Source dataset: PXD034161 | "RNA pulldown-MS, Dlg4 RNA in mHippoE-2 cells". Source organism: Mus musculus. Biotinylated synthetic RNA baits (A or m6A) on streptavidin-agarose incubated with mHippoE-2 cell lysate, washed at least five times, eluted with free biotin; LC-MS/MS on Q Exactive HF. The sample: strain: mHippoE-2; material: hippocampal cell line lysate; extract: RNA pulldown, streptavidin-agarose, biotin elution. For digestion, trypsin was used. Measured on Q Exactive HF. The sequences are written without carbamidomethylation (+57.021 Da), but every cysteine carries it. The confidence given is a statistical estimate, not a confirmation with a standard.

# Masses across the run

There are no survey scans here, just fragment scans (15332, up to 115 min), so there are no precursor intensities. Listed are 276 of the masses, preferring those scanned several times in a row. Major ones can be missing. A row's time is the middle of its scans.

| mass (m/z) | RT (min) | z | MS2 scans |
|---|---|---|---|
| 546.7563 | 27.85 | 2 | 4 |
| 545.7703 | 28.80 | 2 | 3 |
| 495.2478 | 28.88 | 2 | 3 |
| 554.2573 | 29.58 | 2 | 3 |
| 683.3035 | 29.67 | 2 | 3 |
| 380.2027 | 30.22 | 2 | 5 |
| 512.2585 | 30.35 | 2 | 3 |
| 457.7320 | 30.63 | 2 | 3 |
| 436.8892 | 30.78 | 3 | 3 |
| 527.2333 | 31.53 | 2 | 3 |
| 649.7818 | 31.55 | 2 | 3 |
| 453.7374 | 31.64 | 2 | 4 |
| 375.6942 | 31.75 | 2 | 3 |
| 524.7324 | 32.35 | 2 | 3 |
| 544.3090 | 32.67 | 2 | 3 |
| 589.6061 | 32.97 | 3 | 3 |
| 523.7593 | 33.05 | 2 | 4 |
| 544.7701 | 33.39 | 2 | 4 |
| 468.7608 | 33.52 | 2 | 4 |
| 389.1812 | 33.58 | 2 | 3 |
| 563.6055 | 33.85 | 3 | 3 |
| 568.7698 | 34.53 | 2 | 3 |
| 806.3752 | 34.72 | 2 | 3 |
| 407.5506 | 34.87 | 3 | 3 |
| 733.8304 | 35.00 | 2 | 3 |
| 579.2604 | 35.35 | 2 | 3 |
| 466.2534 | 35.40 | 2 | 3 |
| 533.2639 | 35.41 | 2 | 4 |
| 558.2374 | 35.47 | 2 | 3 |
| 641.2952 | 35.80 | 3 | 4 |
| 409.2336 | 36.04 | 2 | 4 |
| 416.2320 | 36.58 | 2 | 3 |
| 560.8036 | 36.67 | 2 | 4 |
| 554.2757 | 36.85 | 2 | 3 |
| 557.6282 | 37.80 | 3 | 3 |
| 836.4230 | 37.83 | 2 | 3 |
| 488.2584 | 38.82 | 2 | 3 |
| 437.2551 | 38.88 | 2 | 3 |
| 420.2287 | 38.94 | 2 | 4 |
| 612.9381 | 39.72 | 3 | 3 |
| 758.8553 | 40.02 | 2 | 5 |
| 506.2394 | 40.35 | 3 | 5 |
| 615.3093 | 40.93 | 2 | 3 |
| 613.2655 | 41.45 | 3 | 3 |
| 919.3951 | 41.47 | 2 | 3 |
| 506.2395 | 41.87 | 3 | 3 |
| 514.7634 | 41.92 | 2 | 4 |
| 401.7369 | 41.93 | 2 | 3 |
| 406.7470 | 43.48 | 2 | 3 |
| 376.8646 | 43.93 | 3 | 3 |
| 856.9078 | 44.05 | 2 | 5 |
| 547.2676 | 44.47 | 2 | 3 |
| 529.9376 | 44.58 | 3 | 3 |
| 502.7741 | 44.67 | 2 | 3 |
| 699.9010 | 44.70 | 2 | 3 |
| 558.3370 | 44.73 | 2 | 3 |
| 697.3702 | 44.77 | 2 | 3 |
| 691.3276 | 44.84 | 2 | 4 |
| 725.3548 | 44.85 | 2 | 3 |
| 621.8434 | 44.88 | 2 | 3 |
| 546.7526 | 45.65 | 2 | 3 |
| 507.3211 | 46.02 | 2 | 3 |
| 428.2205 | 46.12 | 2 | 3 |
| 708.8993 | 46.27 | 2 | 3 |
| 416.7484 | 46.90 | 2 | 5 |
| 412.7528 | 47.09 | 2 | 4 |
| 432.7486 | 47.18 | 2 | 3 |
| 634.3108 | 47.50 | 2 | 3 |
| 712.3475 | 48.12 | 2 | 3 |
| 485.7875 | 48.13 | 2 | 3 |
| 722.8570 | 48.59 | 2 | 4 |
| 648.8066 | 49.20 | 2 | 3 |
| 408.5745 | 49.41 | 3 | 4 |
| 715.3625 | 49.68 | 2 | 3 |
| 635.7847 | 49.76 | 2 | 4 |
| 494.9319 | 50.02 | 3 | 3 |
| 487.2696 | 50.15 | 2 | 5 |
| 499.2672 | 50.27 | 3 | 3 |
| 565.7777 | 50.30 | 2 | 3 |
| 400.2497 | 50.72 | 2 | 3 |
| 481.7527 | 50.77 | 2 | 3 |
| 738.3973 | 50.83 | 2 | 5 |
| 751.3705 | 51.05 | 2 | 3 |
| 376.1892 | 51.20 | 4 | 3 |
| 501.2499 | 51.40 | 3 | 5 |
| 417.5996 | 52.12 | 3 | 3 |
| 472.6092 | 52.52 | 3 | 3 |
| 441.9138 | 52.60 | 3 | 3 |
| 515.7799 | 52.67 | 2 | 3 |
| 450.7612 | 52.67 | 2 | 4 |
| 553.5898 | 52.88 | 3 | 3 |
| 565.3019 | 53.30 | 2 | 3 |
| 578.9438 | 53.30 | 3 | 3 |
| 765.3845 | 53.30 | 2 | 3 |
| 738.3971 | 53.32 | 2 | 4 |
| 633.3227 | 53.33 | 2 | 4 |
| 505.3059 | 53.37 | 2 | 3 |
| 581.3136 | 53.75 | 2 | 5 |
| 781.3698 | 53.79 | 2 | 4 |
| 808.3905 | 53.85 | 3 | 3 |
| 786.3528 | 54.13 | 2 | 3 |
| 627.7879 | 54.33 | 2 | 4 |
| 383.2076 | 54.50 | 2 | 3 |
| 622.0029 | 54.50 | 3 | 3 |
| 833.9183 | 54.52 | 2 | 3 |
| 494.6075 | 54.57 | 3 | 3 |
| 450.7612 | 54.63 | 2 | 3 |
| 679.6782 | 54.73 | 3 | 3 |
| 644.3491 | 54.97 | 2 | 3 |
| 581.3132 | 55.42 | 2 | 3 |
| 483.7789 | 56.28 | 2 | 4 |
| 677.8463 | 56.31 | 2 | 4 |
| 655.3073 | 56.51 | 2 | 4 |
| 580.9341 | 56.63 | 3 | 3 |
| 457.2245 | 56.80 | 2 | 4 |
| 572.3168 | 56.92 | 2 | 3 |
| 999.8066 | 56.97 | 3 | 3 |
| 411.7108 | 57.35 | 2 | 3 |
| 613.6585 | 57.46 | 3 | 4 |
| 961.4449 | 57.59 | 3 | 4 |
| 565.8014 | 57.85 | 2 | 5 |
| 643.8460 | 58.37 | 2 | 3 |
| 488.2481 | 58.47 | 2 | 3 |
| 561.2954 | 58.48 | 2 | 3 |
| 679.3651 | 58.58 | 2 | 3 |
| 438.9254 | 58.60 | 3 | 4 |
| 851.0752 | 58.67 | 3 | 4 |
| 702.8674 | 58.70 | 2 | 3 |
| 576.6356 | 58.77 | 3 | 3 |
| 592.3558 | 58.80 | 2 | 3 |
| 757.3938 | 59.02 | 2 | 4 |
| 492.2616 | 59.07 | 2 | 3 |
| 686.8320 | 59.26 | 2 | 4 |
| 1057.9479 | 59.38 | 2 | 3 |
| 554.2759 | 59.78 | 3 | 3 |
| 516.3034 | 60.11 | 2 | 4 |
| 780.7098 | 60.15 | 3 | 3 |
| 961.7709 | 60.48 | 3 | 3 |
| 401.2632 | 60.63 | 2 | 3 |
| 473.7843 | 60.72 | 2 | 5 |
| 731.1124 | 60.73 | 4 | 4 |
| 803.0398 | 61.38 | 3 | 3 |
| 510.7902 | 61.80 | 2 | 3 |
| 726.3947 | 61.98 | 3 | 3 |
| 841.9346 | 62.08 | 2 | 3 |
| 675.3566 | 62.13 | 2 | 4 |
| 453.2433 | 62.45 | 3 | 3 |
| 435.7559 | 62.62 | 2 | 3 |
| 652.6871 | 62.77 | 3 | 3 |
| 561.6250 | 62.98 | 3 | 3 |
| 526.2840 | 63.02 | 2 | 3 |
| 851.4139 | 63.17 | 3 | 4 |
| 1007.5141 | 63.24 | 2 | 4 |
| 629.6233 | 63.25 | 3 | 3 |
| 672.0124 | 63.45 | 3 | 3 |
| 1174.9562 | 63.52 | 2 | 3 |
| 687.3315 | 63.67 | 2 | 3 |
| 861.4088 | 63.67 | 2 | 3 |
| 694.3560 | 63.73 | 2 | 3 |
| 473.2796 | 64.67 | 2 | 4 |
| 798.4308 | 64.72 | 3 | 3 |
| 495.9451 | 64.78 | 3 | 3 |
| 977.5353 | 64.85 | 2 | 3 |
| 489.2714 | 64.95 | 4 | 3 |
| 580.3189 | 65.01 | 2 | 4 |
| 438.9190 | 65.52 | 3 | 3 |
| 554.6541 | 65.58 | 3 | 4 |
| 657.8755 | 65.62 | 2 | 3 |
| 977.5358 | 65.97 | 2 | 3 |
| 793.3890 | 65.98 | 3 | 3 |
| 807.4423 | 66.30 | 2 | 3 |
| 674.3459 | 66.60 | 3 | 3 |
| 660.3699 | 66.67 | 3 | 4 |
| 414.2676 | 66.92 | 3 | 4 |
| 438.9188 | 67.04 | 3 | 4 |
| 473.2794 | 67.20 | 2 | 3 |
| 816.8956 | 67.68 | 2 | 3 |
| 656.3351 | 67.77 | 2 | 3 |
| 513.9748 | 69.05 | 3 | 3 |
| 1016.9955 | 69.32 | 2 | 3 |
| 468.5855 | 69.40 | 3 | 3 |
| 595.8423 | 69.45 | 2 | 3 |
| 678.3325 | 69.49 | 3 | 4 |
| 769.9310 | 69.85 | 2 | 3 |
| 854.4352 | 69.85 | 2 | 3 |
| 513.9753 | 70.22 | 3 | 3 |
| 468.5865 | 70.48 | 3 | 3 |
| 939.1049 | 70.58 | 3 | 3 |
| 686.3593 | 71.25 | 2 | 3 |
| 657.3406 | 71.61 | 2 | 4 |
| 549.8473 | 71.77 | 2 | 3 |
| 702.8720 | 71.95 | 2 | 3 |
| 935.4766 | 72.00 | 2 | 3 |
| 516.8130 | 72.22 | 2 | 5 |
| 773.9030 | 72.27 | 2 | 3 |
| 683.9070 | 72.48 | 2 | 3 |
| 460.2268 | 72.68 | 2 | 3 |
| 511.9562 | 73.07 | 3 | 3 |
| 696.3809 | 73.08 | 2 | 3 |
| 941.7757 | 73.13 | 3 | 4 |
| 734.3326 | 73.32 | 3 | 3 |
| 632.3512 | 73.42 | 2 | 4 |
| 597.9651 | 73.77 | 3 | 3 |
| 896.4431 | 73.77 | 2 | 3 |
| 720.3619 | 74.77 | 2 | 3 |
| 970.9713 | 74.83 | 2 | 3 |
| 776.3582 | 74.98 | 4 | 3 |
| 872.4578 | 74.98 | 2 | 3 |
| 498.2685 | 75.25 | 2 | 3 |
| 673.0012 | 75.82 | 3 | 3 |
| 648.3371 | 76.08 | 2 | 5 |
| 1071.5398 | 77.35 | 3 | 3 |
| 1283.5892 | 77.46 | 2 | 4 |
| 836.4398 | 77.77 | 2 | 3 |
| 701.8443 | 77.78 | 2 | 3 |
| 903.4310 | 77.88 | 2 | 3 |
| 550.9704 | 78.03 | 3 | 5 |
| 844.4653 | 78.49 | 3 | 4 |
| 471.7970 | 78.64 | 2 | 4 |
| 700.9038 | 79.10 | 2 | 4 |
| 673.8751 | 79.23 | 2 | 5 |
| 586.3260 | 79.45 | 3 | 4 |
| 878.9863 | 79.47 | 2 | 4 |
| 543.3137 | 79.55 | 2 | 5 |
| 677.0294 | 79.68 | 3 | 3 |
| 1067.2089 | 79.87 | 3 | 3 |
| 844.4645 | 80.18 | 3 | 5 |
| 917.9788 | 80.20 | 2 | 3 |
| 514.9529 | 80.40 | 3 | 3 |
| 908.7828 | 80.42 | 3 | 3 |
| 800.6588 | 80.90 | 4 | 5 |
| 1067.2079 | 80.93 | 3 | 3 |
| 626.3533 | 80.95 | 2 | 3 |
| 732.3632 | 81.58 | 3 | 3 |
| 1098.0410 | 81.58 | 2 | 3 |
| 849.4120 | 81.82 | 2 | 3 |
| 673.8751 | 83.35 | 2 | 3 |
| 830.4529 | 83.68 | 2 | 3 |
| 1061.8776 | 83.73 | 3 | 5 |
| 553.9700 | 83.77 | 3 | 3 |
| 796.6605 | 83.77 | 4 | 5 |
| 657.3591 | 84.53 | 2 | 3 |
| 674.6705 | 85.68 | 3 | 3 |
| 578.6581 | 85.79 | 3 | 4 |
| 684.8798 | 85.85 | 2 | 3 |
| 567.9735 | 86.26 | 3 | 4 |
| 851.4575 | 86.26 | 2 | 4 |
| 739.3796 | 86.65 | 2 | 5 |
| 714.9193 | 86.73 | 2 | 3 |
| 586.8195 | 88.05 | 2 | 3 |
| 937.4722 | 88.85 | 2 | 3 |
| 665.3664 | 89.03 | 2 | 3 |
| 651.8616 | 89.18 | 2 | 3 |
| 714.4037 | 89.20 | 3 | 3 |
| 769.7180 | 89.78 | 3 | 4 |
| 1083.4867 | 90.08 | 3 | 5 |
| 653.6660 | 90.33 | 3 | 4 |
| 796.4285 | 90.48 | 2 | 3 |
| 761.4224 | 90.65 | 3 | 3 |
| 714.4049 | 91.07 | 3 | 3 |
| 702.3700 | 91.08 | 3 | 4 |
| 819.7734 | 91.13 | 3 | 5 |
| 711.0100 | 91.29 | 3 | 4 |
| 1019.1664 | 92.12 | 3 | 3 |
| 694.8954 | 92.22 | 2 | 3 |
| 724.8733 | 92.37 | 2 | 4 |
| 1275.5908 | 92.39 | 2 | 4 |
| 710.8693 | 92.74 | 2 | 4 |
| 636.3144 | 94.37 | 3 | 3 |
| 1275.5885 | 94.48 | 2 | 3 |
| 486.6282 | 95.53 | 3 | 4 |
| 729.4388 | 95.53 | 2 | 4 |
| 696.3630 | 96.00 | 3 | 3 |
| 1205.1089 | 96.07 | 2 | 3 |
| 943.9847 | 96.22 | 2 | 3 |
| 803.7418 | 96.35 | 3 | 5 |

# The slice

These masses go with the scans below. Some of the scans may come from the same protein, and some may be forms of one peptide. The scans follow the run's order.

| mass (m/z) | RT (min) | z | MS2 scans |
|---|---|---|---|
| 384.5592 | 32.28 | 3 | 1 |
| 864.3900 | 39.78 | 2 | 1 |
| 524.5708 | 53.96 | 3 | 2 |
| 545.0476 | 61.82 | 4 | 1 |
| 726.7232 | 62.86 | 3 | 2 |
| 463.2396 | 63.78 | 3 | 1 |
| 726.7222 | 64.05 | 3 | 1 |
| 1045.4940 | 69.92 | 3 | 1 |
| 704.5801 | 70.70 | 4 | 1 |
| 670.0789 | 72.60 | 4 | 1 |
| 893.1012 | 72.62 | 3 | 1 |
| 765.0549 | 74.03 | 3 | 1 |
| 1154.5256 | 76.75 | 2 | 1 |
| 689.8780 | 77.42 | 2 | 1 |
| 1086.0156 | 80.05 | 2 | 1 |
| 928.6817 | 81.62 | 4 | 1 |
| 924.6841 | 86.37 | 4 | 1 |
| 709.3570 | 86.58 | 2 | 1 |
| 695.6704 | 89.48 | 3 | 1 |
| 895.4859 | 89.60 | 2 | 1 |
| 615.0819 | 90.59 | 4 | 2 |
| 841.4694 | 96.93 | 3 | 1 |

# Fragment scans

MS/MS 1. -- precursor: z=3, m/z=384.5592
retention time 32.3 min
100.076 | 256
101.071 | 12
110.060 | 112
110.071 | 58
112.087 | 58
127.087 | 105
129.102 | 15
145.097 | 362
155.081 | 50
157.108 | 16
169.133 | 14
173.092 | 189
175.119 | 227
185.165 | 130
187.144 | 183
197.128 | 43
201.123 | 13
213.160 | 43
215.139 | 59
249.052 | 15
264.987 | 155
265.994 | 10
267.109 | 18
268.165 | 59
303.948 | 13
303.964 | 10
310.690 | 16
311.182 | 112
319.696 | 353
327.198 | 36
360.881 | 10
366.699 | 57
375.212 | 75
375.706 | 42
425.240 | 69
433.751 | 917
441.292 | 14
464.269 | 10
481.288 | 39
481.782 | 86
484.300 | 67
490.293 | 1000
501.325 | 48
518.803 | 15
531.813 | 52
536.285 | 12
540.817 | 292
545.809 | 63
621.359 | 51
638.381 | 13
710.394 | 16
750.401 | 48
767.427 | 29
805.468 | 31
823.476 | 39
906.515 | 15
Fragment ions:
* 175.12 = y1+ +R
* 501.33 = y4+ +GIR
* 638.38 = y5+ +H
* 319.70 = y5++
* 767.43 = y6+ +E
* 433.75 = y7++ +V
* 490.29 = y8++ +L
* 327.20 = y8+++
* 540.82 = y9++ +T
* 360.88 = y9+++
* 173.09 = b2+ +AT
* 157.11 = y1-H2O+
* 484.30 = y4-NH3+
* 621.36 = y5-NH3+
* 311.18 = y5-NH3++
* 750.40 = y6-NH3+
* 375.21 = y6-H2O++
* 375.71 = y6-NH3++
* 425.24 = y7-NH3++
* 481.29 = y8-H2O++
* 481.78 = y8-NH3++
* 531.81 = y9-H2O++
* 155.08 = b2-H2O+
* 268.17 = b3-H2O+
* 145.10 = a2+
* 185.17 = internal-LV-CO
* 187.14 = internal-TL-CO
* 197.13 = internal-TL-H2O
* 213.16 = internal-LV
* 215.14 = internal-TL
* 267.11 = internal-EH
* 464.27 = internal-HGIR
* 110.07 = immonium H
* 112.09 = immonium R-NH3
Candidate: ATLVEHGIRR, 0.99
From: Acetyl-CoA carboxylase 1 (Acaca, Q5SWU9)

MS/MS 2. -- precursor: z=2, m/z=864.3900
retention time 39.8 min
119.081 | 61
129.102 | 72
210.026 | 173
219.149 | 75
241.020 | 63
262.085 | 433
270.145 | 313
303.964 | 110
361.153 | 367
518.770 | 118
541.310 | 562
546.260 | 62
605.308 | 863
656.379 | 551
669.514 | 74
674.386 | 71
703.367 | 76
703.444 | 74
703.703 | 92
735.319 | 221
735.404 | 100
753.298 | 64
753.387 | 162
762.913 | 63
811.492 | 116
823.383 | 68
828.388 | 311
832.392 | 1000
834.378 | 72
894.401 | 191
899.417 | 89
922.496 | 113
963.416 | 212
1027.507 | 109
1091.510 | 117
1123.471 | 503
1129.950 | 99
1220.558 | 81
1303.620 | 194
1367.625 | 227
Fragment ions:
* 605.31 = y5+
* 834.38 = y7+ +ND
* 963.42 = y8+ +E
* 1091.51 = y9+ +K
* 546.26 = y9++
* 1220.56 = y10+ +E
* 1367.63 = y11+ +F
* 262.09 = b2+ +TC
* 361.15 = b3+ +V
* 894.40 = b7+
* 1123.47 = b9+ +ND
* 541.31 = y5-CH4SO+
* 899.42 = y8-CH4SO+
* 1303.62 = y11-CH4SO+
* 832.39 = p-CH4SO++
Candidate: TCVFEKENDPSVM(ox)R, 0.99
From: Acetyl-CoA carboxylase 1 (Acaca, Q5SWU9)

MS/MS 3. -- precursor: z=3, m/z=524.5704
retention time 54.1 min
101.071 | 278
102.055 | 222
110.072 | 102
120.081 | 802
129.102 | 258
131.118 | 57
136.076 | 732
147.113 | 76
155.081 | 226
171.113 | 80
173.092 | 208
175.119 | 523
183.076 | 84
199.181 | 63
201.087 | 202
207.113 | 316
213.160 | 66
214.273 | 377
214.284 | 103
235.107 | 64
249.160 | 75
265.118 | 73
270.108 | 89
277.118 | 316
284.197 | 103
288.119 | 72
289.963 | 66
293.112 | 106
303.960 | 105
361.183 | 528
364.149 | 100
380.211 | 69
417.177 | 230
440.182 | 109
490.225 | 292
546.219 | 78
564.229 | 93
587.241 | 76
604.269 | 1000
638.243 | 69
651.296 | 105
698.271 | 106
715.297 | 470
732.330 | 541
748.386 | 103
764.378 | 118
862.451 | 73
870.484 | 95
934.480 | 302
Fragment ions:
* 175.12 = y1+ +R
* 361.18 = y3+ +GE
* 490.23 = y4+ +E
* 604.27 = y5+ +N
* 732.33 = y6+ +Q
* 201.09 = b2+ +EA
* 288.12 = b3+ +S
* 564.23 = b5+ +FE
* 587.24 = y5-NH3+
* 715.30 = y6-NH3+
* 183.08 = b2-H2O+
* 270.11 = b3-H2O+
* 417.18 = b4-H2O+
* 546.22 = b5-H2O+
* 102.06 = a1+
* 173.09 = a2+
* 207.11 = internal-SF-CO
* 235.11 = internal-SF
* 265.12 = internal-EY-CO
* 277.12 = internal-FE
* 293.11 = internal-EY
* 364.15 = internal-SFE
* 440.18 = internal-FEY
* 101.07 = immonium Q
* 120.08 = immonium F
* 136.08 = immonium Y
Candidate: EASFEYLQNEGER, 0.99
From: Acetyl-CoA carboxylase 1 (Acaca, Q5SWU9) (or a close relative)

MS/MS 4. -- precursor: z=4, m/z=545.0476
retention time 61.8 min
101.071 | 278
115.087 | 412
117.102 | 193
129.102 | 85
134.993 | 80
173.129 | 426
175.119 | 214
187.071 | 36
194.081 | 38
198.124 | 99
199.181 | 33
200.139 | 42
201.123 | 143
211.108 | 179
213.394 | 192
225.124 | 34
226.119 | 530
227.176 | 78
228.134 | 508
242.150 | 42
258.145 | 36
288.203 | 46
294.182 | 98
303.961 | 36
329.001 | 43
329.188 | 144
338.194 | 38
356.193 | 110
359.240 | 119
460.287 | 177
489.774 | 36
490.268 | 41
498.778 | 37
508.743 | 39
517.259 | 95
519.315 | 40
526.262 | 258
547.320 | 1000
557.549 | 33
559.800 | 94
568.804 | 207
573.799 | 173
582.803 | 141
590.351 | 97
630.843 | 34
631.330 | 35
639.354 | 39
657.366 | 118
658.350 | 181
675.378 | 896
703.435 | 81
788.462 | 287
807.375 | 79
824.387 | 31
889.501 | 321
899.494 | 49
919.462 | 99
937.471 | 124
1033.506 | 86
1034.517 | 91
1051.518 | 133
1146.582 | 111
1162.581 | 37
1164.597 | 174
Fragment ions:
* 175.12 = y1+ +R
* 288.20 = y2+ +L
* 359.24 = y3+ +A
* 460.29 = y4+ +T
* 547.32 = y5+ +S
* 675.38 = y6+ +Q
* 338.19 = y6++
* 788.46 = y7+ +I
* 228.13 = b2+ +VQ
* 356.19 = b3+ +Q
* 1051.52 = b10+
* 526.26 = b10++
* 1164.60 = b11+ +L
* 582.80 = b11++
* 631.33 = b12++ +P
* 657.37 = y6-H2O+
* 658.35 = y6-NH3+
* 329.19 = y6-H2O++
* 899.49 = y8-NH3+
* 498.78 = y9-NH3++
* 211.11 = b2-NH3+
* 1033.51 = b10-H2O+
* 517.26 = b10-H2O++
* 1146.58 = b11-H2O+
* 573.80 = b11-H2O++
* 200.14 = a2+
* 173.13 = internal-SL-CO
* 198.12 = internal-PQ-CO
* 201.12 = internal-SL
* 226.12 = internal-PQ
* 242.15 = internal-QI
* 258.15 = internal-GSL
* 101.07 = immonium Q
* 1034.52 = b10-H2O+ M+1
Candidate: VQQAELHTGSLPQIQSTALR, 0.99
From: Acetyl-CoA carboxylase 1 (Acaca, Q5SWU9)

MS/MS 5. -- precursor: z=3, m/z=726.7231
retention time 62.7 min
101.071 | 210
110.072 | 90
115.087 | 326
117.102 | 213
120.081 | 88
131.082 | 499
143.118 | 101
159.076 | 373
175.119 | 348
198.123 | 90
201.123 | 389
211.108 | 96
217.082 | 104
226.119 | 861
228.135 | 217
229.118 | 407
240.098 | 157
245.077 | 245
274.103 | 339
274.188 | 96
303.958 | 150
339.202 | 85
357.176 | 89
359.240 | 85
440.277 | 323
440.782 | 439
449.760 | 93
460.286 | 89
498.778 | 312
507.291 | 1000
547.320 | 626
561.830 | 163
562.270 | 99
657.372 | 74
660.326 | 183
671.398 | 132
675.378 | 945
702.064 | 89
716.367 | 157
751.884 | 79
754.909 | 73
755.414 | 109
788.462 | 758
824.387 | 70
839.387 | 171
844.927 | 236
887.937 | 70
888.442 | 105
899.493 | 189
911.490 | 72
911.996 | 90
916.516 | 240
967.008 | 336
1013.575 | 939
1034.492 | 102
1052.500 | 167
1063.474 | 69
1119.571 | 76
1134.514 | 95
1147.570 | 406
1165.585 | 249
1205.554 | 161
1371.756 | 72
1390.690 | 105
Compared with scan 4, the neutral mass is about 0.99 Da heavier. The peaks in common include scan 4's b2+, y1+, y3+, y4+, y5+, y6+ and y7+. Shifted by that mass: that scan's b3+ to 357.18, b10+ to 1052.50, b11+ to 1165.59.
Fragment ions:
* 175.12 = y1+ +R
* 359.24 = y3+ +AL
* 460.29 = y4+ +T
* 547.32 = y5+ +S
* 675.38 = y6+ +Q
* 788.46 = y7+ +I
* 916.52 = y8+ +Q
* 1013.58 = y9+ +P
* 507.29 = y9++
* 1371.76 = y13+
* 754.91 = y14++ +H
* 911.49 = y17++ +AEL
* 228.14 = b2+ +VQ
* 357.18 = b3+ +Q(deam)
* 1052.50 = b10+
* 1165.59 = b11+ +L
* 1390.69 = b13+ +PQ
* 657.37 = y6-H2O+
* 899.49 = y8-NH3+
* 449.76 = y8-H2O++
* 498.78 = y9-NH3++
* 967.01 = y18-H2O++
* 211.11 = b2-NH3+
* 1034.49 = b10-H2O+
* 1147.57 = b11-H2O+
* 131.08 = internal-TG-CO
* 159.08 = internal-TG
* 198.12 = internal-PQ-CO
* 201.12 = internal-SL
* 226.12 = internal-PQ
* 339.20 = internal-LPQ
* 101.07 = immonium Q
* 110.07 = immonium H
* 755.41 = y14++ M+1
* 912.00 = y17++ M+1
Candidate: VQQ(deam)AELHTGSLPQIQSTALR, 0.50; VQ(deam)QAELHTGSLPQIQSTALR, 0.45
Positional isomers that this scan does not fully resolve.
From: Acetyl-CoA carboxylase 1 (Acaca, Q5SWU9)

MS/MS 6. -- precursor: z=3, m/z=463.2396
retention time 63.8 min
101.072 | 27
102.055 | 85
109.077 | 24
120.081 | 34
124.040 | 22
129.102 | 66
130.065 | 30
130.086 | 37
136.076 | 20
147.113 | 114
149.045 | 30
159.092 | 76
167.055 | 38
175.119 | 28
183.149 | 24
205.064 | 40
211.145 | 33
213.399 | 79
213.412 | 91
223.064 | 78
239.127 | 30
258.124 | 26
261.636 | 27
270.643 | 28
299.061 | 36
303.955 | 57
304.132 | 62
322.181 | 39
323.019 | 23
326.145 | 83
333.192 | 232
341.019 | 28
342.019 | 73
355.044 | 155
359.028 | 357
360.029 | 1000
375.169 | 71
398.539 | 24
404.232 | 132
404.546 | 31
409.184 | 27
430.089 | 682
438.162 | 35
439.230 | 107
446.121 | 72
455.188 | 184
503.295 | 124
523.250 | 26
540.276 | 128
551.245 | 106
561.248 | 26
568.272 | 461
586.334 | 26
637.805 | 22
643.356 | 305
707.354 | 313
Fragment ions:
* 147.11 = y1+ +K
* 333.19 = y2+ +W
* 404.23 = y3+ +A
* 503.30 = y4+ +V
* 707.35 = y6+ +GM(ox)
* 211.15 = b2+ +LP
* 439.23 = b5+ +GGN
* 568.27 = b6+ +E
* 129.10 = y1-H2O+
* 130.09 = y1-NH3+
* 586.33 = y5-CH4SO+
* 643.36 = y6-CH4SO+
* 551.25 = b6-NH3+
* 183.15 = a2+
* 540.28 = a6+
* 304.13 = internal-GM(ox)V
* 326.15 = internal-PGGN
* 375.17 = internal-GM(ox)VA
* 455.19 = internal-PGGNE
* 102.06 = immonium E
* 159.09 = immonium W
Candidate: LPGGNEIGM(ox)VAWK, 0.99
From: Acetyl-CoA carboxylase 1 (Acaca, Q5SWU9)

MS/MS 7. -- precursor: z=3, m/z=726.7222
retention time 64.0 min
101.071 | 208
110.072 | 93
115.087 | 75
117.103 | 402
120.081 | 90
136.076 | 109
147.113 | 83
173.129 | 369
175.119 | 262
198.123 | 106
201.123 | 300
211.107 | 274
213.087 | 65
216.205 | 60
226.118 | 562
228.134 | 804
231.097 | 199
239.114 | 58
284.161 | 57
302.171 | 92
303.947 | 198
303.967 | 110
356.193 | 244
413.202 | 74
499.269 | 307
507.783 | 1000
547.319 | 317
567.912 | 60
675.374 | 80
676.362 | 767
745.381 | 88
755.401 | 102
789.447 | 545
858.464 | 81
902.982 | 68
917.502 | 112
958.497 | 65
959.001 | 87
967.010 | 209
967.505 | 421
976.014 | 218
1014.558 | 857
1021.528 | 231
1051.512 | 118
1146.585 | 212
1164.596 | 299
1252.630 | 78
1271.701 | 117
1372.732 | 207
Compared with scan 4, this peptide measures about 0.98 Da heavier. The peaks in common include scan 4's b2+, b3+, b10+, b11+, y1+ and y5+. Shifted by that mass: that scan's y6+ to 676.36, y7+ to 789.45.
Fragment ions:
* 175.12 = y1+ +R
* 547.32 = y5+
* 676.36 = y6+ +Q(deam)
* 789.45 = y7+ +I
* 917.50 = y8+ +Q
* 1014.56 = y9+ +P
* 507.78 = y9++
* 1271.70 = y12+ +GSL
* 1372.73 = y13+ +T
* 755.40 = y14++ +H
* 976.01 = y18++
* 228.13 = b2+ +VQ
* 356.19 = b3+ +Q
* 1051.51 = b10+
* 1164.60 = b11+ +L
* 499.27 = y9-NH3++
* 902.98 = y17-H2O++
* 967.01 = y18-H2O++
* 967.51 = y18-NH3++
* 211.11 = b2-NH3+
* 1146.59 = b11-H2O+
* 173.13 = internal-SL-CO
* 198.12 = internal-PQ-CO
* 201.12 = internal-SL
* 226.12 = internal-PQ
* 239.11 = internal-HT
* 101.07 = immonium Q
* 110.07 = immonium H
Candidate: VQQAELHTGSLPQIQ(deam)STALR, 0.99
From: Acetyl-CoA carboxylase 1 (Acaca, Q5SWU9)

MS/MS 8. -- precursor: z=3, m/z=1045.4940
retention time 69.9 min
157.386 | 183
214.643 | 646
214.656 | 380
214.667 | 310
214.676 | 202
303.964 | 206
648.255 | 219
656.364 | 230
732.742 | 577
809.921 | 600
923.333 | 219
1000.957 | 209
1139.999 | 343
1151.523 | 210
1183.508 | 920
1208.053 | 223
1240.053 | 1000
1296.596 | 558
Fragment ions:
* 1000.96 = y16++
* 1140.00 = y18++ +YD
* 1183.51 = y19++ +S
* 1240.05 = y20++ +L
* 1296.60 = y21++ +L
* 656.36 = b7+
* 1208.05 = y20-CH4SO++
Candidate: LSDGGLLLSYDGSSYTTYM(ox)KEEVDRYR, 0.60; none of these, 0.40
From: Acetyl-CoA carboxylase 1 (Acaca, Q5SWU9), if the peptide is right

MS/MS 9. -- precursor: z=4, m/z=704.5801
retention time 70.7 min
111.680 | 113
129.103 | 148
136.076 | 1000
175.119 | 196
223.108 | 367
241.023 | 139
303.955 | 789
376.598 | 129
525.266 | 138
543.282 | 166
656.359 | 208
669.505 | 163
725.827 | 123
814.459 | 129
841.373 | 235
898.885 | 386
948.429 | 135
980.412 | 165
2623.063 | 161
Fragment ions:
* 175.12 = y1+ +R
* 725.83 = y11++
* 841.37 = y14++ +GSS
* 898.89 = y15++ +D
* 980.41 = y16++ +Y
* 543.28 = b6+
* 656.36 = b7+ +L
* 525.27 = b6-H2O+
* 136.08 = immonium Y
Candidate: LSDGGLLLSYDGSSYTTYM(ox)KEEVDR, 0.90
From: Acetyl-CoA carboxylase 1 (Acaca, Q5SWU9)

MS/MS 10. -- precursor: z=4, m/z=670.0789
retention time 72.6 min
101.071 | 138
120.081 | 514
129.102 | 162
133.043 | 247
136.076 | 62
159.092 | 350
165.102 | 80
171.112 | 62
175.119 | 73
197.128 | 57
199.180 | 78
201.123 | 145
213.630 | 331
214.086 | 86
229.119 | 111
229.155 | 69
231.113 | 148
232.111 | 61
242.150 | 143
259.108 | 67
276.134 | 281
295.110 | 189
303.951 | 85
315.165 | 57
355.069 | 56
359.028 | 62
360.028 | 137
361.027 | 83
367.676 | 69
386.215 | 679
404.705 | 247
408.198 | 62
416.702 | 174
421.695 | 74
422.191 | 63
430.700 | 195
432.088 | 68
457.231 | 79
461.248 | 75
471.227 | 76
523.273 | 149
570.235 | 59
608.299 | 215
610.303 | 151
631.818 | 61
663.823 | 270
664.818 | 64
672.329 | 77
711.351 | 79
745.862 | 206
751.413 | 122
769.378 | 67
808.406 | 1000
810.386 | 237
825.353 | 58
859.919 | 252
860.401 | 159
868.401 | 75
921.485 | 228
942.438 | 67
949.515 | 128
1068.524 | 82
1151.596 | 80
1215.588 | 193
Fragment ions:
* 175.12 = y1+ +R
* 386.22 = y3+ +PN
* 523.27 = y4+ +H
* 610.30 = y5+ +S
* 711.35 = y6+ +T
* 808.41 = y7+ +P
* 404.71 = y7++
* 921.49 = y8+ +L
* 461.25 = y8++
* 1068.52 = y9+ +M(ox)
* 1215.59 = y10+ +F
* 608.30 = y10++
* 672.33 = y11++ +Q
* 745.86 = y12++ +F
* 810.39 = y13++ +E
* 859.92 = y14++ +V
* 242.15 = b2+ +QL
* 430.70 = b7++
* 1151.60 = y10-CH4SO+
* 421.70 = b7-H2O++
* 422.19 = b7-NH3++
* 942.44 = b8-NH3+
* 471.23 = b8-H2O++
* 101.07 = a1+
* 201.12 = internal-VE-CO
* 229.12 = internal-VE
* 276.13 = internal-FQ
* 295.11 = internal-FM(ox)
* 408.20 = internal-FM(ox)L
* 570.24 = internal-FQFM(ox)
* 120.08 = immonium F
* 133.04 = immonium C(cam)
Candidate: QLKDNTCVVEFQFM(ox)LPTSHPNR, 0.99
From: Acetyl-CoA carboxylase 1 (Acaca, Q5SWU9)

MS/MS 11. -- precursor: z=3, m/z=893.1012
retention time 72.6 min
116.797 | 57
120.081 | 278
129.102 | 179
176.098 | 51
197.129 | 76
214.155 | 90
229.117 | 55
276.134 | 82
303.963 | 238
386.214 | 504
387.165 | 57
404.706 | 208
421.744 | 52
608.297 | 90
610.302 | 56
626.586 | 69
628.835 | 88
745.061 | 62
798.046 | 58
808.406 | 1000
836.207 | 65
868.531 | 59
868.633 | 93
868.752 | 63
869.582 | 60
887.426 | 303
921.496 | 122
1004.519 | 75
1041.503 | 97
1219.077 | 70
Same neutral mass as scan 10, at another charge and at about the same time. Recurring here: scan 10's y3+, y5+, y7+, y7++, y8+ and y10++.
Fragment ions:
* 386.21 = y3+ +PNR
* 610.30 = y5+ +SH
* 808.41 = y7+ +PT
* 404.71 = y7++
* 921.50 = y8+ +L
* 608.30 = y10++ +FM(ox)
* 1004.52 = y9-CH4SO+
* 1041.50 = b9-NH3+
* 214.16 = a2+
* 887.43 = p-NH3+++
* 229.12 = internal-VE
* 276.13 = internal-FQ
* 120.08 = immonium F
Candidate: QLKDNTCVVEFQFM(ox)LPTSHPNR, 0.60; none of these, 0.40
From: Acetyl-CoA carboxylase 1 (Acaca, Q5SWU9), if the peptide is right

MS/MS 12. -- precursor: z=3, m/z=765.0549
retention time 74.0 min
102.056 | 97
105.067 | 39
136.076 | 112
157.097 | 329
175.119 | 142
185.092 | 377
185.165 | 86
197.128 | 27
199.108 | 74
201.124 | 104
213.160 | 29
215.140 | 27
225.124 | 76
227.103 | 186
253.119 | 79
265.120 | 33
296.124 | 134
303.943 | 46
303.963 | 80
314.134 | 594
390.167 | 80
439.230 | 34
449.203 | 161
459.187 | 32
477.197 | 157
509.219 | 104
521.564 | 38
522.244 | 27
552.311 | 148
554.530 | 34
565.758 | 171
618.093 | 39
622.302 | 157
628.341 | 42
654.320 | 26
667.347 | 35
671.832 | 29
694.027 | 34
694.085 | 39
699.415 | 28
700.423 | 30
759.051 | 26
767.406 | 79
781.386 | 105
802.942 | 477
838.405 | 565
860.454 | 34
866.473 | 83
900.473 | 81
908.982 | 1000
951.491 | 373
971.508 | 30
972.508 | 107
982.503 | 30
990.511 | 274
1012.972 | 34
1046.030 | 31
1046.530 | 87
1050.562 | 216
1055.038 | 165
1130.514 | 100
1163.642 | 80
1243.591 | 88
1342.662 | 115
Fragment ions:
* 175.12 = y1+ +R
* 439.23 = y3+ +TY
* 552.31 = y4+ +I
* 667.35 = y5+ +D
* 781.39 = y6+ +N
* 838.41 = y7+ +G
* 951.49 = y8+ +I
* 1050.56 = y9+ +V
* 1163.64 = y10+ +I
* 802.94 = y14++
* 860.45 = y15++ +D
* 908.98 = y16++ +P
* 990.51 = y17++ +Y
* 1055.04 = y18++ +E
* 185.09 = b2+ +SP
* 314.13 = b3+ +E
* 477.20 = b4+ +Y
* 509.22 = b9++
* 1130.51 = b10+ +I
* 565.76 = b10++
* 1243.59 = b11+ +I
* 622.30 = b11++
* 1342.66 = b12+ +V
* 671.83 = b12++
* 900.47 = y16-NH3++
* 1046.03 = y18-H2O++
* 1046.53 = y18-NH3++
* 296.12 = b3-H2O+
* 459.19 = b4-H2O+
* 157.10 = a2+
* 449.20 = a4+
* 759.05 = p-H2O+++
* 185.17 = internal-IV-CO
* 197.13 = internal-IT-H2O
* 199.11 = internal-PE-CO
* 213.16 = internal-IV
* 215.14 = internal-IT
* 227.10 = internal-PE
* 265.12 = internal-TY
* 390.17 = internal-PEY
* 654.32 = internal-PDGRDI
* 102.06 = immonium E
* 136.08 = immonium Y
Candidate: SPEYPDGRDIIVIGNDITYR, 0.99
From: Acetyl-CoA carboxylase 1 (Acaca, Q5SWU9)

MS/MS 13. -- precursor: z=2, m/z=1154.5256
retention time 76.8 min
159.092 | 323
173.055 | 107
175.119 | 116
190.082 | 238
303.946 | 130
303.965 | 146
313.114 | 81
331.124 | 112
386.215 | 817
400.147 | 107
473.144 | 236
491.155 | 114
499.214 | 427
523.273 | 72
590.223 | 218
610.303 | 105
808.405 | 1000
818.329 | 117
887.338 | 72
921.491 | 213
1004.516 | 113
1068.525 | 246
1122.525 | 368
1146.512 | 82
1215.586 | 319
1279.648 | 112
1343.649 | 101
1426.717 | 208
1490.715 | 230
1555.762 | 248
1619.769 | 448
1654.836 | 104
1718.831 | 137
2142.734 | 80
Compared with scan 10, the neutral mass is about 369.25 Da lighter. The peaks in common include that scan's y1+, y3+, y4+, y5+, y7+, y8+, y9+ and y10+.
Fragment ions:
* 175.12 = y1+ +R
* 386.22 = y3+ +PN
* 523.27 = y4+ +H
* 610.30 = y5+ +S
* 808.41 = y7+ +PT
* 921.49 = y8+ +L
* 1068.53 = y9+ +M(ox)
* 1215.59 = y10+ +F
* 1343.65 = y11+ +Q
* 1490.72 = y12+ +F
* 1619.77 = y13+ +E
* 1718.83 = y14+ +V
* 331.12 = b3+ +DNT
* 491.16 = b4+ +C
* 590.22 = b5+ +V
* 818.33 = b7+ +VE
* 1279.65 = y11-CH4SO+
* 1426.72 = y12-CH4SO+
* 1555.76 = y13-CH4SO+
* 1654.84 = y14-CH4SO+
* 313.11 = b3-H2O+
* 473.14 = b4-H2O+
* 1122.53 = p-CH4SO++
Candidate: DNTCVVEFQFM(ox)LPTSHPNR, 0.99
From: Acetyl-CoA carboxylase 1 (Acaca, Q5SWU9)

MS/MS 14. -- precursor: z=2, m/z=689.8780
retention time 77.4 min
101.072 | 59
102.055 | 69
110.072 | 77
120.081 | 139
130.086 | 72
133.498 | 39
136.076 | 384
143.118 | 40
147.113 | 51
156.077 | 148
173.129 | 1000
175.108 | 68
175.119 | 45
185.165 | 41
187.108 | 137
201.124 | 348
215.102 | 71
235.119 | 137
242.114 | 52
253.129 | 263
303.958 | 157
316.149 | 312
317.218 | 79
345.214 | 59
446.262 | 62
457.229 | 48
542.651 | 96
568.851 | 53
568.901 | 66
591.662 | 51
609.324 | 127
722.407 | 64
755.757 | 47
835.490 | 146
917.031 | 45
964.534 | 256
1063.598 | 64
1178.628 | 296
Fragment ions:
* 147.11 = y1+ +K
* 317.22 = y3+ +GI
* 446.26 = y4+ +E
* 609.32 = y5+ +Y
* 722.41 = y6+ +I
* 835.49 = y7+ +L
* 964.53 = y8+ +E
* 1063.60 = y9+ +V
* 1178.63 = y10+ +D
* 201.12 = b2+ +TV
* 316.15 = b3+ +D
* 130.09 = y1-NH3+
* 173.13 = a2+
* 187.11 = internal-VD-CO
* 215.10 = internal-VD
* 457.23 = internal-DVEL
* 102.06 = immonium E
* 136.08 = immonium Y
Candidate: TVDVELIYEGIK, 0.99
From: Acetyl-CoA carboxylase 1 (Acaca, Q5SWU9)

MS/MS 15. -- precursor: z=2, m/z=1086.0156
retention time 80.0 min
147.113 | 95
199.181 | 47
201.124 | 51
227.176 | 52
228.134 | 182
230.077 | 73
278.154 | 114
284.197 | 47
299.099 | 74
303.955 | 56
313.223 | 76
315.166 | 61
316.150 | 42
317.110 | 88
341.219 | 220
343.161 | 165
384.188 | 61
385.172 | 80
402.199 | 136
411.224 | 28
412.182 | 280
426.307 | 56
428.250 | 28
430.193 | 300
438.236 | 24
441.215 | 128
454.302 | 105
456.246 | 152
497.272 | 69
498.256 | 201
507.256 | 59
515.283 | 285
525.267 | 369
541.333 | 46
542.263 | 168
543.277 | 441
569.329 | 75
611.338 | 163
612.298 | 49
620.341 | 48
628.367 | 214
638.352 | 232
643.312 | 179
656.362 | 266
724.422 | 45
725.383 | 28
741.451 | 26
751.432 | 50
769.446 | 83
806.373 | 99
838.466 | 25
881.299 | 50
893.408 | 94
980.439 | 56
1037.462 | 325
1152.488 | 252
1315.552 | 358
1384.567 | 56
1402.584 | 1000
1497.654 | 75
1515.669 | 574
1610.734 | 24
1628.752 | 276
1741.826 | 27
Fragment ions:
* 147.11 = y1+ +K
* 278.15 = y2+ +M
* 441.22 = y3+ +Y
* 542.26 = y4+ +T
* 643.31 = y5+ +T
* 806.37 = y6+ +Y
* 893.41 = y7+ +S
* 980.44 = y8+ +S
* 1037.46 = y9+ +G
* 1152.49 = y10+ +D
* 1315.55 = y11+ +Y
* 1402.58 = y12+ +S
* 1515.67 = y13+ +L
* 1628.75 = y14+ +L
* 1741.83 = y15+ +L
* 201.12 = b2+ +LS
* 316.15 = b3+ +D
* 430.19 = b5+ +GG
* 543.28 = b6+ +L
* 656.36 = b7+ +L
* 769.45 = b8+ +L
* 1384.57 = y12-H2O+
* 1497.65 = y13-H2O+
* 1610.73 = y14-H2O+
* 412.18 = b5-H2O+
* 525.27 = b6-H2O+
* 638.35 = b7-H2O+
* 751.43 = b8-H2O+
* 838.47 = b9-H2O+
* 402.20 = a5+
* 515.28 = a6+
* 628.37 = a7+
* 741.45 = a8+
* 199.18 = internal-LL-CO
* 227.18 = internal-LL
* 228.13 = internal-GGL
* 230.08 = internal-DGG
* 284.20 = internal-GLL
* 317.11 = internal-SDGG
* 341.22 = internal-GGLL
* 343.16 = internal-DGGL
Candidate: LSDGGLLLSYDGSSYTTYMK, 0.99
From: Acetyl-CoA carboxylase 1 (Acaca, Q5SWU9)

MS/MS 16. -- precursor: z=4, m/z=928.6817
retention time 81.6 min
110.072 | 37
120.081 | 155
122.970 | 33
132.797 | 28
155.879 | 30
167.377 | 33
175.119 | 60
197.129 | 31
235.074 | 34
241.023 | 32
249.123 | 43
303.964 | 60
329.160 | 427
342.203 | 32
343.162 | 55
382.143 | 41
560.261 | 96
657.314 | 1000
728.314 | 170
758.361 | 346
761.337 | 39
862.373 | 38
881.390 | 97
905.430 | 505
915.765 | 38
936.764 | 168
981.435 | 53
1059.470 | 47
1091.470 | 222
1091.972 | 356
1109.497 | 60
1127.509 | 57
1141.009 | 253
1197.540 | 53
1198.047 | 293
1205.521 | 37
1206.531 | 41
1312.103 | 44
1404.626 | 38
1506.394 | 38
Fragment ions:
* 175.12 = y1+ +R
* 560.26 = y4+ +PCQ
* 657.31 = y5+ +P
* 329.16 = y5++
* 758.36 = y6+ +T
* 905.43 = y7+ +F
* 235.07 = b2+ +M(ox)S
* 382.14 = b3+ +F
* 881.39 = b8+
* 1091.47 = b20++
* 1141.01 = b21++ +V
* 1197.54 = b22++ +L
* 981.44 = b18-H2O++
* 249.12 = internal-FT
* 342.20 = internal-LLD
* 343.16 = internal-LDN
* 110.07 = immonium H
* 120.08 = immonium F
* 1091.97 = b20++ M+1
Candidate: M(ox)SFASNLNHYGM(ox)THVASVSDVLLDNAFTPPCQR, 0.90
From: Acetyl-CoA carboxylase 1 (Acaca, Q5SWU9)

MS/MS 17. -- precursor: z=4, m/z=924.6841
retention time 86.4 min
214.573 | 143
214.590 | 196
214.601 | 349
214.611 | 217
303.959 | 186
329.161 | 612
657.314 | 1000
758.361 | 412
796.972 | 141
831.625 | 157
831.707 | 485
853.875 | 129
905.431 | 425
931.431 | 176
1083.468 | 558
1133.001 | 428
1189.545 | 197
Fragment ions:
* 657.31 = y5+
* 329.16 = y5++
* 758.36 = y6+ +T
* 905.43 = y7+ +F
* 853.88 = b15++
* 1083.47 = b20++
* 1133.00 = b21++ +V
* 1189.55 = b22++ +L
Candidate: MSFASNLNHYGM(ox)THVASVSDVLLDNAFTPPCQR, 0.30; M(ox)SFASNLNHYGMTHVASVSDVLLDNAFTPPCQR, 0.30; none of these, 0.40
Positional isomers that this scan does not fully resolve.
From: Acetyl-CoA carboxylase 1 (Acaca, Q5SWU9), if the peptide is right

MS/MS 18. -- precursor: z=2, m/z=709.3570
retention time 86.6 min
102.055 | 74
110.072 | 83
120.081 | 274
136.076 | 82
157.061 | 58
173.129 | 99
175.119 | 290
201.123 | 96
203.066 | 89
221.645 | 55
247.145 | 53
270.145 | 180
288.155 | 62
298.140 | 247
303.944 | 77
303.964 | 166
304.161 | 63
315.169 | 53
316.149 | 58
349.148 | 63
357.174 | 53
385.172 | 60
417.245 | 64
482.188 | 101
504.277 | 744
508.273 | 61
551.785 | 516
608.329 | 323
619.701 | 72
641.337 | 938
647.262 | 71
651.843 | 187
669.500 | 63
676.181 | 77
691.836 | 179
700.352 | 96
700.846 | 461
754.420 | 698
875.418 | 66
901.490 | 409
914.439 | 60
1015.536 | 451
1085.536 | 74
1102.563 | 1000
Fragment ions:
* 175.12 = y1+ +R
* 304.16 = y2+ +E
* 417.25 = y3+ +L
* 504.28 = y4+ +S
* 641.34 = y5+ +H
* 754.42 = y6+ +L
* 901.49 = y7+ +F
* 1015.54 = y8+ +N
* 508.27 = y8++
* 1102.56 = y9+ +S
* 551.79 = y9++
* 608.33 = y10++ +I
* 651.84 = y11++ +S
* 203.07 = b2+ +N(deam)S
* 316.15 = b3+ +I
* 914.44 = b8+
* 1085.54 = y9-NH3+
* 298.14 = b3-H2O+
* 385.17 = b4-H2O+
* 647.26 = b6-NH3+
* 288.16 = a3+
* 700.35 = p-H2O++
* 700.85 = p-NH3++
* 173.13 = internal-SI-CO
* 201.12 = internal-SI
* 315.17 = internal-ISN
* 349.15 = internal-SNF
* 102.06 = immonium E
* 110.07 = immonium H
* 120.08 = immonium F
Candidate: N(deam)SISNFLHSLER, 0.99
From: Acetyl-CoA carboxylase 1 (Acaca, Q5SWU9)

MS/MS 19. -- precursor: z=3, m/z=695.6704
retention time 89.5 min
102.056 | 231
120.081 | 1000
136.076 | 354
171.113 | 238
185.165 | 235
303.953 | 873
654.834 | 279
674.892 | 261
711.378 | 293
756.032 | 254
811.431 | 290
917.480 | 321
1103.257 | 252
Fragment ions:
* 917.48 = y8+
* 654.83 = y11++ +N(deam)YI
* 711.38 = y12++ +L
* 811.43 = y14++ +TV
* 120.08 = immonium F
* 136.08 = immonium Y
Candidate: SDM(ox)NTVLN(deam)YIFSHAQVTK, 0.55; none of these, 0.45
From: Acetyl-CoA carboxylase 1 (Acaca, Q5SWU9), if the peptide is right

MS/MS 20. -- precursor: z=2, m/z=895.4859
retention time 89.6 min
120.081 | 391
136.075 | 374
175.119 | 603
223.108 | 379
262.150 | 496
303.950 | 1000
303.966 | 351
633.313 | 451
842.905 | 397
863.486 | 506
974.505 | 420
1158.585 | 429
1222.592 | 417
Fragment ions:
* 175.12 = y1+ +R
* 633.31 = y5+
* 974.51 = y8+ +LID
* 1222.59 = y10+ +TM(ox)
* 863.49 = p-CH4SO++
Candidate: KNLLVTM(ox)LIDQLCGR, 0.90
From: Acetyl-CoA carboxylase 1 (Acaca, Q5SWU9)

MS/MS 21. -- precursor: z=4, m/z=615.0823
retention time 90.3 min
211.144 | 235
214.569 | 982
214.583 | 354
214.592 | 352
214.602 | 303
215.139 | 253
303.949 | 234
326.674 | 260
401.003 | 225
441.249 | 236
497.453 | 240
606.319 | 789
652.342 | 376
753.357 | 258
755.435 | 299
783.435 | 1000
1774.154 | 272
Fragment ions:
* 606.32 = y6+
* 753.36 = y7+ +M(ox)
* 215.14 = b2+ +TL
* 783.44 = b7+
* 652.34 = b6-H2O+
* 326.67 = b6-H2O++
* 211.14 = internal-LP
Candidate: TLRDPSLPLLELQDIM(ox)TSVSGR, 0.60; none of these, 0.40
From: Acetyl-CoA carboxylase 1 (Acaca, Q5SWU9), if the peptide is right

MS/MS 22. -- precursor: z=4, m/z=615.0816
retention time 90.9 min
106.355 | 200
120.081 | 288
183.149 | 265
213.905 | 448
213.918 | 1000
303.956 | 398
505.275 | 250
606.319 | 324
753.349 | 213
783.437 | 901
Fragment ions:
* 505.28 = y5+
* 606.32 = y6+ +T
* 753.35 = y7+ +M(ox)
* 783.44 = b7+
Candidate: TLRDPSLPLLELQDIM(ox)TSVSGR, 0.60; none of these, 0.40
From: Acetyl-CoA carboxylase 1 (Acaca, Q5SWU9), if the peptide is right

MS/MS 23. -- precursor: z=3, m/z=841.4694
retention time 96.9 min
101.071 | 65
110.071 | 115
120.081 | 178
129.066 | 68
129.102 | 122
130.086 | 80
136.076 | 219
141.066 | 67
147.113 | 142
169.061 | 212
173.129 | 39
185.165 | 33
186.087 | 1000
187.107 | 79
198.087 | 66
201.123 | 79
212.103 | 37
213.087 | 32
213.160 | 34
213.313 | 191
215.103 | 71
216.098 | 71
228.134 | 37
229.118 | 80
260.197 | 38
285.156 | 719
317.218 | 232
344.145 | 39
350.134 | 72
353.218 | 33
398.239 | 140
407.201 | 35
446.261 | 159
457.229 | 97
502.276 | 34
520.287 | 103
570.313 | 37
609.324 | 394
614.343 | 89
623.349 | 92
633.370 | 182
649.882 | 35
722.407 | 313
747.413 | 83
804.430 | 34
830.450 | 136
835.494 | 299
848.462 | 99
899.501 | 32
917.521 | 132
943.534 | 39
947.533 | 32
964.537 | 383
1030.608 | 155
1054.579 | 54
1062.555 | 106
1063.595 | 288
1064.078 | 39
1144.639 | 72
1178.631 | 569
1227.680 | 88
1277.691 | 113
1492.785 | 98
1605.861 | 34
Against scan 14, the neutral mass is about 1143.64 Da heavier. Shared peaks include that scan's y3+, y4+, y5+, y6+, y7+, y8+, y9+ and y10+.
Fragment ions:
* 147.11 = y1+ +K
* 260.20 = y2+ +I
* 317.22 = y3+ +G
* 446.26 = y4+ +E
* 609.32 = y5+ +Y
* 722.41 = y6+ +I
* 835.49 = y7+ +L
* 964.54 = y8+ +E
* 1063.60 = y9+ +V
* 1178.63 = y10+ +D
* 1277.69 = y11+ +V
* 1492.79 = y13+ +NT
* 1605.86 = y14+ +L
* 186.09 = b2+ +GQ
* 285.16 = b3+ +V
* 398.24 = b4+ +L
* 804.43 = b8+
* 917.52 = b9+ +L
* 1030.61 = b10+ +L
* 1144.64 = b11+ +N
* 623.35 = b12++ +T
* 129.10 = y1-H2O+
* 130.09 = y1-NH3+
* 1054.58 = y19-NH3++
* 169.06 = b2-NH3+
* 899.50 = b9-H2O+
* 1227.68 = b12-H2O+
* 614.34 = b12-H2O++
* 173.13 = internal-TV-CO
* 185.17 = internal-VL-CO
* 187.11 = internal-VD-CO
* 198.09 = internal-NT-H2O
* 201.12 = internal-TV
* 213.16 = internal-VL
* 215.10 = internal-VD
* 216.10 = internal-NT
* 228.13 = internal-QV
* 229.12 = internal-VE
* 344.15 = internal-DVE
* 350.13 = internal-YEG
* 407.20 = internal-PAHT
* 457.23 = internal-DVEL
* 520.29 = internal-PAHTL
* 633.37 = internal-PAHTLL
* 101.07 = immonium Q
* 110.07 = immonium H
* 136.08 = immonium Y
Candidate: GQVLPAHTLLNTVDVELIYEGIK, 0.99
From: Acetyl-CoA carboxylase 1 (Acaca, Q5SWU9)

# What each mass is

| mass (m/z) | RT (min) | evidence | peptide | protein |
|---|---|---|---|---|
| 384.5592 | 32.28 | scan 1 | ATLVEHGIRR | Acaca |
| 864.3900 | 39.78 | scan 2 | TCVFEKENDPSVM(ox)R | Acaca |
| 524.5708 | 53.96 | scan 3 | EASFEYLQNEGER | Acaca (or a close relative) |
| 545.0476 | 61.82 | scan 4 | VQQAELHTGSLPQIQSTALR | Acaca |
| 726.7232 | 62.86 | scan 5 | VQQ(deam)AELHTGSLPQIQSTALR (site uncertain) | Acaca |
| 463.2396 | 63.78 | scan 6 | LPGGNEIGM(ox)VAWK | Acaca |
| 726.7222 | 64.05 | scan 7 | VQQAELHTGSLPQIQ(deam)STALR | Acaca |
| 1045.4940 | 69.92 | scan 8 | LSDGGLLLSYDGSSYTTYM(ox)KEEVDRYR (uncertain) | Acaca, if the peptide is right |
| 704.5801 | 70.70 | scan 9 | LSDGGLLLSYDGSSYTTYM(ox)KEEVDR | Acaca |
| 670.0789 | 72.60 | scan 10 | QLKDNTCVVEFQFM(ox)LPTSHPNR | Acaca |
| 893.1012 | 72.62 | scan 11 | QLKDNTCVVEFQFM(ox)LPTSHPNR (uncertain) | Acaca, if the peptide is right |
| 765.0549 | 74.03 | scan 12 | SPEYPDGRDIIVIGNDITYR | Acaca |
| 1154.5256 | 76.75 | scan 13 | DNTCVVEFQFM(ox)LPTSHPNR | Acaca |
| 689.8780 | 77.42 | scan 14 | TVDVELIYEGIK | Acaca |
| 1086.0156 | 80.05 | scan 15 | LSDGGLLLSYDGSSYTTYMK | Acaca |
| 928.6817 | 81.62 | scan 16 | M(ox)SFASNLNHYGM(ox)THVASVSDVLLDNAFTPPCQR | Acaca |
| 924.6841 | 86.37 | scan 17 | MSFASNLNHYGM(ox)THVASVSDVLLDNAFTPPCQR (only a guess) | Acaca, if the peptide is right |
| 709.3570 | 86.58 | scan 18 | N(deam)SISNFLHSLER | Acaca |
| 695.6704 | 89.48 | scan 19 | SDM(ox)NTVLN(deam)YIFSHAQVTK (uncertain) | Acaca, if the peptide is right |
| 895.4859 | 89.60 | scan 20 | KNLLVTM(ox)LIDQLCGR | Acaca |
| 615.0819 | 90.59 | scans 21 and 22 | TLRDPSLPLLELQDIM(ox)TSVSGR (uncertain) | Acaca, if the peptide is right |
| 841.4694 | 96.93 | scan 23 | GQVLPAHTLLNTVDVELIYEGIK | Acaca |

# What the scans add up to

- Scans 1, 2, 3, 4, 5, 6, 7, 9, 10, 12, 13, 14, 15, 16, 18, 20 and 23: 15 peptides of Acetyl-CoA carboxylase 1 (Acaca, Q5SWU9). These scans cover residues 645-679, 708-732, 741-754, 825-844, 1036-1050, 1169-1190, 1199-1231, 1316-1325, 1435-1447, 1650-1662 and 1667-1686 of its 2345 residues. 1 of the peptides could also come from a close relative. Scans 8, 11, 17, 19, 21 and 22 may belong here too.